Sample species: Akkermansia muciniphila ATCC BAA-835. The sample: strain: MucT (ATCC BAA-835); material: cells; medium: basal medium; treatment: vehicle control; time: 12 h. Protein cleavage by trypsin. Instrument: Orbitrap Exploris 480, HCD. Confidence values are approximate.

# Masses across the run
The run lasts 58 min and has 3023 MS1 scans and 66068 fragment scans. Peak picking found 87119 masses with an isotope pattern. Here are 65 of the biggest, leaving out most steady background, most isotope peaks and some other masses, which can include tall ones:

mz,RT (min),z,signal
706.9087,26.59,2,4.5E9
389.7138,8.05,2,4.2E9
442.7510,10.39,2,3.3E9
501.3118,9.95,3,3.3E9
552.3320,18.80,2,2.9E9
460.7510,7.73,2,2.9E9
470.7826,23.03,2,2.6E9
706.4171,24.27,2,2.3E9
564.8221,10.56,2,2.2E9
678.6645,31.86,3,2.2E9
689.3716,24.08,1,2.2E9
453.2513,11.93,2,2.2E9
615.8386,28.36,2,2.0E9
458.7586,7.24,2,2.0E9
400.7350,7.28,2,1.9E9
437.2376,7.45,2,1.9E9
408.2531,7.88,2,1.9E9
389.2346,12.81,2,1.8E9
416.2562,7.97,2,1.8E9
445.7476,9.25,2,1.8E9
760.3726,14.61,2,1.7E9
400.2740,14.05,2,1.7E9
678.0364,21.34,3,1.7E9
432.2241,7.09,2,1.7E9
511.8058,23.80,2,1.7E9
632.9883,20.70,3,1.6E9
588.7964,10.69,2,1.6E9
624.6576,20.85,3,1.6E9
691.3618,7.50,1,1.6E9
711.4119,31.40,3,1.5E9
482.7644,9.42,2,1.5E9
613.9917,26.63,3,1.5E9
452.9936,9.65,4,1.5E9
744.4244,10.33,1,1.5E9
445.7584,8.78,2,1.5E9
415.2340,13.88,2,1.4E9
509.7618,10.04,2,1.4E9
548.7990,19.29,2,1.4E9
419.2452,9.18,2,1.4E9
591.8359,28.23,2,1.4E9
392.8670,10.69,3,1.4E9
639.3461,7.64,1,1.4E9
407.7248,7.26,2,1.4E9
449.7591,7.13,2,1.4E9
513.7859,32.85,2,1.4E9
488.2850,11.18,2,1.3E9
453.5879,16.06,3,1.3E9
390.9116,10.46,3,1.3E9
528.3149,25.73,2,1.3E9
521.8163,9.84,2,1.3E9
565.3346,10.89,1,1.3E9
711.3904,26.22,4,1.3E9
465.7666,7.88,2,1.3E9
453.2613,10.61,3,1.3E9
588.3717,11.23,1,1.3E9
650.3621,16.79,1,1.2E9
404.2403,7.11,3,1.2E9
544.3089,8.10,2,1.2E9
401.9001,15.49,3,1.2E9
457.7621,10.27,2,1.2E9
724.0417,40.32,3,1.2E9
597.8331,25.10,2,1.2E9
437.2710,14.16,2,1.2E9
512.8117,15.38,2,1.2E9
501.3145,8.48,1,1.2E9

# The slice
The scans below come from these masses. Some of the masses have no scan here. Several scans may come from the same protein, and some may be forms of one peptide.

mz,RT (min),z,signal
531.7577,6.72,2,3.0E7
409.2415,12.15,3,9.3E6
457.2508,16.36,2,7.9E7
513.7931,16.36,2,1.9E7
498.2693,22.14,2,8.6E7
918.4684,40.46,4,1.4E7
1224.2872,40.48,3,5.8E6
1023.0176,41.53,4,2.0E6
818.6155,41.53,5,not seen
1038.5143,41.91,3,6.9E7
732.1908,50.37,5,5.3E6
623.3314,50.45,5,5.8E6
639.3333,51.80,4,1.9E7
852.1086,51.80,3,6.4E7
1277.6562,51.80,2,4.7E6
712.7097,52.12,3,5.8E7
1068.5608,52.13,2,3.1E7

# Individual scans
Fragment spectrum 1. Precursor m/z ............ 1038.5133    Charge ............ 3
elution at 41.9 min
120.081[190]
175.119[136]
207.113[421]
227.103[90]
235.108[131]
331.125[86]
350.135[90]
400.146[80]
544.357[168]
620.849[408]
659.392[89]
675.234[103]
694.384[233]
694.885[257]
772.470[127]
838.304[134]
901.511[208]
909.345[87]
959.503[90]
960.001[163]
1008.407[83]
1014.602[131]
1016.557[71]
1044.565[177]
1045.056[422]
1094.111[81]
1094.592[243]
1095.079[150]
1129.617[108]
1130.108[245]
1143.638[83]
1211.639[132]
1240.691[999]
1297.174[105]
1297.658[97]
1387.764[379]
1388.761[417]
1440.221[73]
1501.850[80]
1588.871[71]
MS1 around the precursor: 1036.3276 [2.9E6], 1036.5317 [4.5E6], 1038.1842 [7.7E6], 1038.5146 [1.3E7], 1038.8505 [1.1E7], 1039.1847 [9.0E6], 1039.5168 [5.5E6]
Call: SFDGNGNYAVGISDQ[Deamidated]SIFPEIELDQIKR (prob. 60%)
Fragment ions: {"1240.691": "y10", "1045.056": "y18++", "207.113": "a2", "1388.761": "y11 isotope", "620.849": "y10++", "1387.764": "y11", "694.885": "y11++ isotope", "1130.108": "y20++", "1094.592": "y19++", "694.384": "y11++", "901.511": "y7", "120.081": "F immonium", "544.357": "y4", "960.001": "y16++", "175.119": "y1", "838.304": "b8-NH3", "1211.639": "y21++", "1014.602": "y8", "235.108": "b2", "772.470": "y6", "1297.174": "y23++", "675.234": "b7-NH3", "227.103": "int PE", "350.135": "b3", "659.392": "y5", "909.345": "b9-NH3", "1008.407": "b10-NH3", "1143.638": "y9", "1440.221": "y26++"}

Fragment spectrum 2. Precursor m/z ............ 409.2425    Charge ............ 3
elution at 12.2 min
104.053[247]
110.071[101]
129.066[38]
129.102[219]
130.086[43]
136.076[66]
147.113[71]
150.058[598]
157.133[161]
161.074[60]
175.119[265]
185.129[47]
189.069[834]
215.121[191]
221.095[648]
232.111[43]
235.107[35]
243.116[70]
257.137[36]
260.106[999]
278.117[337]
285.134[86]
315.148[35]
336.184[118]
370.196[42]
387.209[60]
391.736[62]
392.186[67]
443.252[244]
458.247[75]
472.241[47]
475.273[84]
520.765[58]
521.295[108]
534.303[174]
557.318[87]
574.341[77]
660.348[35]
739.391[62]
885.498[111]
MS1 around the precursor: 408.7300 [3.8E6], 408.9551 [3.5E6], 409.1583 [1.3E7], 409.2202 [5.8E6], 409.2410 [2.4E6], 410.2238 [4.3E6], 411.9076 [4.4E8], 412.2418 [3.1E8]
Call: ALGVPMREPKK (prob. 90%)
Fragment ions: {"104.053": "M immonium", "443.252": "y7++", "129.102": "y1-H2O", "157.133": "a2", "885.498": "y7", "521.295": "y9++", "147.113": "y1", "185.129": "b2", "130.086": "y1-NH3"}

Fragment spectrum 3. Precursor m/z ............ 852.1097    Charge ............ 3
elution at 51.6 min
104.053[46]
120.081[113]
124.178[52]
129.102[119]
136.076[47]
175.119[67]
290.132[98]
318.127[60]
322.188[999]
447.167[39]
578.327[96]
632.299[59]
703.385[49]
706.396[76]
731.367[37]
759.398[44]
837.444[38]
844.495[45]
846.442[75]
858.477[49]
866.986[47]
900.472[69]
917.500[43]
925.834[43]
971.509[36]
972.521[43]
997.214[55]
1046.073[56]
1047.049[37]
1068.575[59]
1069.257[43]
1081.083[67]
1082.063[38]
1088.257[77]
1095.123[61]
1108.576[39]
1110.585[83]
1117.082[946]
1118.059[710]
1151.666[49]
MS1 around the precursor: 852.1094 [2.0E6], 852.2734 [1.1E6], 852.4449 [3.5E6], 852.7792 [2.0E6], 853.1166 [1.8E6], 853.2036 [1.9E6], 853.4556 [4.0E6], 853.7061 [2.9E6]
Call: MWEFLDRFINITAPNIRDFR (prob. 90%)
Fragment ions: {"322.188": "y2", "1117.082": "b18++", "120.081": "F immonium", "290.132": "a2", "1110.585": "y18-NH3++", "706.396": "y5", "846.442": "precursor-NH3+++", "900.472": "y7-NH3", "175.119": "y1", "318.127": "b2", "1046.073": "y17-NH3++", "703.385": "y17+++", "858.477": "y14-NH3++", "866.986": "y14++", "104.053": "M immonium", "972.521": "y16-NH3++", "917.500": "y7", "447.167": "b3", "971.509": "y8-NH3"}

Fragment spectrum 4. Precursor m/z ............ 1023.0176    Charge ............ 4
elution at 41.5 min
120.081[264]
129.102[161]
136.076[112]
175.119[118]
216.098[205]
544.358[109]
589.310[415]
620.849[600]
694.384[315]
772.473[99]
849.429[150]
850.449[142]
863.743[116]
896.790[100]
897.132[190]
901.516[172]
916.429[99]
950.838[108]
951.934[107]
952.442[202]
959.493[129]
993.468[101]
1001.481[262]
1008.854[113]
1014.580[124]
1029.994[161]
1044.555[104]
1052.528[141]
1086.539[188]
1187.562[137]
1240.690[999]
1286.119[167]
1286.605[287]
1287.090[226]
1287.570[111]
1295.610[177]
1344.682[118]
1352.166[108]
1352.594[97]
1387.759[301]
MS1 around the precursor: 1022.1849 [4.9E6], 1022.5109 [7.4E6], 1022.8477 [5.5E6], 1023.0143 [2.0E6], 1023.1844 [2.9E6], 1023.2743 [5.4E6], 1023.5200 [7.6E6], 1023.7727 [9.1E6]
Call: DFRGLPYKSFDGNGNYAVGISDQSIFPEIELDQIKR (prob. 90%)
Fragment ions: {"1240.690": "y10", "620.849": "y10++", "589.310": "b5", "694.384": "y11++", "1387.759": "y11", "1286.605": "b24-NH3++", "120.081": "F immonium", "1001.481": "b18++", "216.098": "int QS", "952.442": "b17++ isotope", "1086.539": "b20++", "901.516": "y7", "1286.119": "b24-H2O++", "1029.994": "b19++", "849.429": "b7", "1187.562": "b22++", "959.493": "y16++", "1344.682": "y24-H2O++", "175.119": "y1", "863.743": "b24+++", "136.076": "Y immonium", "544.358": "y4", "951.934": "b17++", "1044.555": "y18++", "772.473": "y6", "916.429": "b16++"}

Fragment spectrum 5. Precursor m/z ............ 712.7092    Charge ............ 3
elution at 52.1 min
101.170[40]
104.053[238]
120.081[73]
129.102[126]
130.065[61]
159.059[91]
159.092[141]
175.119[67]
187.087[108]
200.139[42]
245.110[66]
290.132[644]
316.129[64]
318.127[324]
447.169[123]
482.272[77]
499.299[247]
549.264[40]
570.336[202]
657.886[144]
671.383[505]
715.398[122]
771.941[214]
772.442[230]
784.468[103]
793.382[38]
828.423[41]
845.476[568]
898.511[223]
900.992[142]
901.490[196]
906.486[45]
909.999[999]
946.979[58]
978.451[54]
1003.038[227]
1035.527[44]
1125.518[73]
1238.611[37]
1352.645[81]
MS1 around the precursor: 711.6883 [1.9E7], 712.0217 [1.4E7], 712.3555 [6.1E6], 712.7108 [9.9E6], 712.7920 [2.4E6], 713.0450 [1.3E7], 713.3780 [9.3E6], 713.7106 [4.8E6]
Compared with scan 3, this peptide measures about 418.20 Da lighter. Recurring here: scan 3's b2, b3 and y1. Shifted by that mass, divided by the ion's charge: that scan's y7 to 499.299 (y4 here), y14++ to 657.886 (y11++ here).
Call: MWEFLDRFINITAPNIR (prob. 99%)
Fragment ions: {"909.999": "y15++", "290.132": "a2", "845.476": "y14++", "671.383": "y6", "318.127": "b2", "499.299": "y4", "104.053": "M immonium", "772.442": "y13++ isotope", "1003.038": "y16++", "898.511": "y8", "771.941": "y13++", "570.336": "y5", "901.490": "y15-NH3++", "657.886": "y11++", "900.992": "y15-H2O++", "159.092": "W immonium", "447.169": "b3", "715.398": "y12++", "784.468": "y7", "1352.645": "b10", "482.272": "y4-NH3", "120.081": "F immonium", "1125.518": "b8", "175.119": "y1", "316.129": "int WE", "978.451": "b7", "1238.611": "b9"}

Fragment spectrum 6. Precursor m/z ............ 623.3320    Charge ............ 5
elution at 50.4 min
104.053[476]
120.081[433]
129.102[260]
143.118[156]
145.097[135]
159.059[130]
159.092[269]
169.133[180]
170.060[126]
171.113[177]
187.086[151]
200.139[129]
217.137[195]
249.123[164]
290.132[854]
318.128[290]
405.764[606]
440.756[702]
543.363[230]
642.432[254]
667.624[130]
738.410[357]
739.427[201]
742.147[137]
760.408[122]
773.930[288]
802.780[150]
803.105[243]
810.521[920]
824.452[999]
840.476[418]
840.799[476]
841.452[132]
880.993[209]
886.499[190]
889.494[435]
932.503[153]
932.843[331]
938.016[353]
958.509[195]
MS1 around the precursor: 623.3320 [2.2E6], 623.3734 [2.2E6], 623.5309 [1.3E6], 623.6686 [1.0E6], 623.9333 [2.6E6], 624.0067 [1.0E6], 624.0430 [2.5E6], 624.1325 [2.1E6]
Call: MWEFLDRFINITAPNIRDFRGLPYK (prob. 90%)
Fragment ions: {"824.452": "y14++", "290.132": "a2", "440.756": "y7++", "104.053": "M immonium", "889.494": "y22+++", "120.081": "F immonium", "840.476": "y21+++", "738.410": "y12++", "938.016": "y16++", "932.843": "y23+++ isotope", "318.128": "b2", "773.930": "y13++", "159.092": "W immonium", "129.102": "y1-H2O", "880.993": "y15++", "932.503": "y23+++", "802.780": "y20+++"}
Likely co-fragmented peptide: VAVNEILFATPAVAAIIR, charge 3, m/z 623.37; its peaks: b2 171.113, y5 543.363, y6 642.432, y8 810.521, b8 886.499

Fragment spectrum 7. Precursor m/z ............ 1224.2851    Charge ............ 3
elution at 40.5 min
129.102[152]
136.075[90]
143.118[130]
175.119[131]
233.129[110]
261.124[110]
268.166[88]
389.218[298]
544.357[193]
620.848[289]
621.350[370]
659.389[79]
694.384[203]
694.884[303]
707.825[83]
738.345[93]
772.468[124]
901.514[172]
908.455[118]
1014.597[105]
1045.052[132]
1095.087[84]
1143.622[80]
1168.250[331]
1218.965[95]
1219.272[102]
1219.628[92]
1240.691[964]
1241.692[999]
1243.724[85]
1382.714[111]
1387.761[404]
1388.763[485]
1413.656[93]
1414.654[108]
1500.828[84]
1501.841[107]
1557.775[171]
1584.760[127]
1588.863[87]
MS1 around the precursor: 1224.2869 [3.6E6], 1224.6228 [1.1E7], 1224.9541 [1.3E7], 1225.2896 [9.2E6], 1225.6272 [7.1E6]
Relative to scan 4, this peptide measures about 418.21 Da lighter. Recurring here: that scan's y1, y4, y6, y7, y10, y10++, y11 and y11++.
Call: GLPYKSFDGNGNYAVGISDQSIFPEIELDQIKR (prob. 90%)
Fragment ions: {"1241.692": "y10 isotope", "1240.691": "y10", "1388.763": "y11 isotope", "1387.761": "y11", "621.350": "y10++ isotope", "694.884": "y11++ isotope", "389.218": "int PYK", "620.848": "y10++", "694.384": "y11++", "544.357": "y4", "901.514": "y7", "175.119": "y1", "143.118": "a2", "772.468": "y6", "908.455": "b8", "261.124": "int PY", "233.129": "int PY-CO", "1414.654": "b13 isotope", "1501.841": "y12 isotope", "1014.597": "y8", "738.345": "int PYKSFD", "1413.656": "b13", "136.075": "Y immonium", "268.166": "b3", "1500.828": "y12", "1143.622": "y9", "659.389": "y5"}

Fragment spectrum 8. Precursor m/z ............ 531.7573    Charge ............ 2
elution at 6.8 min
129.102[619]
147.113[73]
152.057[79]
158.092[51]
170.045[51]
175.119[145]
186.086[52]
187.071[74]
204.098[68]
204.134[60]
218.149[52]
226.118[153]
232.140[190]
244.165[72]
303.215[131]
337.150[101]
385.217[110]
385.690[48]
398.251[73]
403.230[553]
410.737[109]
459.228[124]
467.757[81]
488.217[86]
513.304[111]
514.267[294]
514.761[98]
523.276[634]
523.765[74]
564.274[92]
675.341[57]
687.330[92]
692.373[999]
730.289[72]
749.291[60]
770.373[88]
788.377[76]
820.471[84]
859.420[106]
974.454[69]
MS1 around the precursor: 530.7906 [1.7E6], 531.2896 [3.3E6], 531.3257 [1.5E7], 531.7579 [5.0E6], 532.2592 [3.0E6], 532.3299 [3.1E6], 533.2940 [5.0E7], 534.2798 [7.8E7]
Call: unidentified

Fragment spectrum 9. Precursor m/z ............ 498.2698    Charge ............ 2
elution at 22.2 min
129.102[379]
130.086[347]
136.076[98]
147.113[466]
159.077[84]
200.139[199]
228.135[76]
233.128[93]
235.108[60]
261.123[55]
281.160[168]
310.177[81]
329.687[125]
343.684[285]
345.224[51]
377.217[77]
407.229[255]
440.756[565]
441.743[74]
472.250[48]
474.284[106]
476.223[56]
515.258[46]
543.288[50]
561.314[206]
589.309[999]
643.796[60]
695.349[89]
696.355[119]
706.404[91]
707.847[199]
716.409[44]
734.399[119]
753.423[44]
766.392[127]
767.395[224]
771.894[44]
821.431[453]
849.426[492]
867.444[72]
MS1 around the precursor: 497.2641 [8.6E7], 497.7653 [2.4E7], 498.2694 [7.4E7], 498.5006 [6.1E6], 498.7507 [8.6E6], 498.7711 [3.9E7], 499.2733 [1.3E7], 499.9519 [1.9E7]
Call: DFRGLPYK (prob. 99%)
Fragment ions: {"589.309": "b5", "440.756": "y7++", "849.426": "b7", "147.113": "y1", "821.431": "a7", "129.102": "y1-H2O", "130.086": "y1-NH3", "343.684": "b6++", "407.229": "y3", "561.314": "a5", "474.284": "int FRGL", "136.076": "Y immonium", "233.128": "int PY-CO", "310.177": "y2", "235.108": "a2", "476.223": "b4", "261.123": "int PY", "716.409": "y6-NH3"}

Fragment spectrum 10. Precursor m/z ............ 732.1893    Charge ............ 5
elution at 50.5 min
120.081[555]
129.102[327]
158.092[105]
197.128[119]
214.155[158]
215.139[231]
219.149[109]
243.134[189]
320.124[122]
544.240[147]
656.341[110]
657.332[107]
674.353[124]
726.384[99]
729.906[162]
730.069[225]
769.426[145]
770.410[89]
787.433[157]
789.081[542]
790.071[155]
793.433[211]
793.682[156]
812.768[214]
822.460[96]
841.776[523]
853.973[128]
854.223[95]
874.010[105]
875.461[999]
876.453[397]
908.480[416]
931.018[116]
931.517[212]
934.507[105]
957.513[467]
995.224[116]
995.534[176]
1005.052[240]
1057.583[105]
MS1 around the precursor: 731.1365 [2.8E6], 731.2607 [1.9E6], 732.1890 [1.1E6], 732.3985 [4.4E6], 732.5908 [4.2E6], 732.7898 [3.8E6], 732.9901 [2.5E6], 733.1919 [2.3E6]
Call: QIGFDIIFVTSAPTDDEGRDLLRALGVPMREPK (prob. 60%)
Fragment ions: {"875.461": "y24+++", "120.081": "F immonium", "789.081": "y21+++", "841.776": "y23+++", "957.513": "y26+++", "908.480": "y25+++", "129.102": "y1-H2O", "812.768": "y22+++", "214.155": "a2", "787.433": "b7", "544.240": "b5-NH3", "769.426": "b7-H2O", "674.353": "b6", "320.124": "int GFD", "197.128": "int VP", "656.341": "b6-H2O", "657.332": "b6-NH3", "934.507": "b8", "770.410": "b7-NH3"}

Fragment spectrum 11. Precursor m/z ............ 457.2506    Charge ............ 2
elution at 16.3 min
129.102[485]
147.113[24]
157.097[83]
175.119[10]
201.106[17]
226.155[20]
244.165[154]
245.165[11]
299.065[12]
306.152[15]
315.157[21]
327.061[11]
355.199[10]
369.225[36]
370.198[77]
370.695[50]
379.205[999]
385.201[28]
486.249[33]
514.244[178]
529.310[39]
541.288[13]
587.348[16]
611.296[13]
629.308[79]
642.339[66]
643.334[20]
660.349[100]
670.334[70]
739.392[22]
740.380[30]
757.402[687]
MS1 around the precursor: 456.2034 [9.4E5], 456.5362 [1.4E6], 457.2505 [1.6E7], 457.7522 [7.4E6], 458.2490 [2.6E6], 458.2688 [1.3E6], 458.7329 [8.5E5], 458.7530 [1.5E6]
Call: GVPMREPK (prob. 99%)
Fragment ions: {"379.205": "y6++", "757.402": "y6", "129.102": "a2", "514.244": "int PMRE", "244.165": "y2", "660.349": "y5", "157.097": "b2", "370.198": "y6-H2O++", "670.334": "b6", "642.339": "y5-H2O", "370.695": "y6-NH3++", "529.310": "y4", "740.380": "y6-NH3", "385.201": "int PMR", "147.113": "y1", "739.392": "y6-H2O", "226.155": "a3", "541.288": "b5", "611.296": "int PMREP", "355.199": "y3-H2O"}

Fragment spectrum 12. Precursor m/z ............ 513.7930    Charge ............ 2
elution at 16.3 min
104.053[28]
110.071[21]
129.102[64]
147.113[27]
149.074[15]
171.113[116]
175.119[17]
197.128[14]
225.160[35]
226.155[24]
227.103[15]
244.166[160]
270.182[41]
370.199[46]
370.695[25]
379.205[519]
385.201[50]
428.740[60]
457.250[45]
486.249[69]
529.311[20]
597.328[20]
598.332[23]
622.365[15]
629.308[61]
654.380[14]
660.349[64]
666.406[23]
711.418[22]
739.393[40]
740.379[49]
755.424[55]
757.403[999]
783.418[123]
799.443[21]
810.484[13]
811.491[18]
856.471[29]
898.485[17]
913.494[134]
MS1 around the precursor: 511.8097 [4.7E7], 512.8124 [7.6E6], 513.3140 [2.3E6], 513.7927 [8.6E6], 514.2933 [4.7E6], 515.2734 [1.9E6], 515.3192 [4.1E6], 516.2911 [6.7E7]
Relative to scan 11, this peptide measures about 113.08 Da heavier. The two peak together, so the shorter may have broken off the longer in the ion source. The peaks in common include that scan's y1, y2, y4, y5, y6 and y6++. Moved by the same mass: scan 11's b2 to 270.182 (b3 here), b5 to 654.380 (b6 here), b6 to 783.418 (b7 here).
Call: LGVPMREPK (prob. 99%)
Fragment ions: {"757.403": "y6", "379.205": "y6++", "244.166": "y2", "913.494": "y8", "783.418": "b7", "171.113": "b2", "129.102": "y1-H2O", "660.349": "y5", "428.740": "y7++", "755.424": "a7", "385.201": "int PMR", "740.379": "y6-NH3", "370.199": "y6-H2O++", "457.250": "y8++", "270.182": "b3", "739.393": "y6-H2O", "856.471": "y7", "104.053": "M immonium", "147.113": "y1", "370.695": "y6-NH3++", "226.155": "y2-H2O", "529.311": "y4", "227.103": "int EP", "654.380": "b6", "197.128": "int VP"}

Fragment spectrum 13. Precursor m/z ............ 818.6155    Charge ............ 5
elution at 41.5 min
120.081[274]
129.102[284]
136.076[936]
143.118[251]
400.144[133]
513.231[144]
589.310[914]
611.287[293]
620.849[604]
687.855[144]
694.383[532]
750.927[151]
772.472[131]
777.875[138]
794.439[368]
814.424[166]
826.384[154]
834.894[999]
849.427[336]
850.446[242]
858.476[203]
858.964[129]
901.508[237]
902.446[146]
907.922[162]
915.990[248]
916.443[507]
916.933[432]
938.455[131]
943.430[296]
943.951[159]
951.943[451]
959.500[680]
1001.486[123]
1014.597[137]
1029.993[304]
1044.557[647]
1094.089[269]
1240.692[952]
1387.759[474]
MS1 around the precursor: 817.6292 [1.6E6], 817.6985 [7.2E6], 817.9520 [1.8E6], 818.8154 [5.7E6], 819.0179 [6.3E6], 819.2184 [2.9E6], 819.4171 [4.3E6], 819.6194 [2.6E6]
The same neutral mass as scan 4, in a different charge state and at about the same time. Recurring here: that scan's y6, y7, y10, y10++, y11, y11++, y16++ and y18++.
Call: DFRGLPYKSFDGNGNYAVGISDQSIFPEIELDQIKR (prob. 99%)
Fragment ions: {"834.894": "b15++", "1240.692": "y10", "136.076": "Y immonium", "589.310": "b5", "959.500": "y16++", "1044.557": "y18++", "620.849": "y10++", "694.383": "y11++", "1387.759": "y11", "951.943": "b17++", "794.439": "y13++", "849.427": "b7", "1029.993": "b19++", "943.430": "b17-NH3++", "611.287": "b16+++", "120.081": "F immonium", "1094.089": "y19++", "915.990": "y15++", "901.508": "y7", "858.476": "y14++", "907.922": "b16-NH3++", "826.384": "b15-NH3++", "750.927": "y12++", "777.875": "b14++", "1014.597": "y8", "772.472": "y6", "1001.486": "b18++"}

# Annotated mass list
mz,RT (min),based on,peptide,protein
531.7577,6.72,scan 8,not assigned,-
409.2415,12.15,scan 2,ALGVPMREPKK,rplE
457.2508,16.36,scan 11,GVPMREPK,rplE
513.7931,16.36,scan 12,LGVPMREPK,rplE
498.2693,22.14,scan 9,DFRGLPYK,rplE
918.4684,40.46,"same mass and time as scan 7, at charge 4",GLPYKSFDGNGNYAVGISDQSIFPEIELDQIKR,rplE
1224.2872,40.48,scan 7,GLPYKSFDGNGNYAVGISDQSIFPEIELDQIKR,rplE
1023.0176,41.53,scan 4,DFRGLPYKSFDGNGNYAVGISDQSIFPEIELDQIKR,rplE
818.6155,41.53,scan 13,DFRGLPYKSFDGNGNYAVGISDQSIFPEIELDQIKR,rplE
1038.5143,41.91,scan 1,SFDGNGNYAVGISDQ[Deamidated]SIFPEIELDQIKR (uncertain),"rplE, if the peptide is right"
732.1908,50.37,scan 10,QIGFDIIFVTSAPTDDEGRDLLRALGVPMREPK (uncertain),"rplE, if the peptide is right"
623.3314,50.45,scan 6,MWEFLDRFINITAPNIRDFRGLPYK,rplE
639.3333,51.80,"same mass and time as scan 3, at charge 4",MWEFLDRFINITAPNIRDFR,rplE
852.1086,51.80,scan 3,MWEFLDRFINITAPNIRDFR,rplE
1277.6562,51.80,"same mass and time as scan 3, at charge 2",MWEFLDRFINITAPNIRDFR,rplE
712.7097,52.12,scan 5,MWEFLDRFINITAPNIR,rplE
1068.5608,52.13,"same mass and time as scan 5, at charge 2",MWEFLDRFINITAPNIR,rplE

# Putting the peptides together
- Scans 2, 3, 4, 5, 6, 7, 9, 11, 12 and 13: 9 peptides of Large ribosomal subunit protein uL5 (rplE, B2UQM3). These scans cover residues 98-150 and 174-184 of its 193 residues. Scans 1 and 10 may belong here too.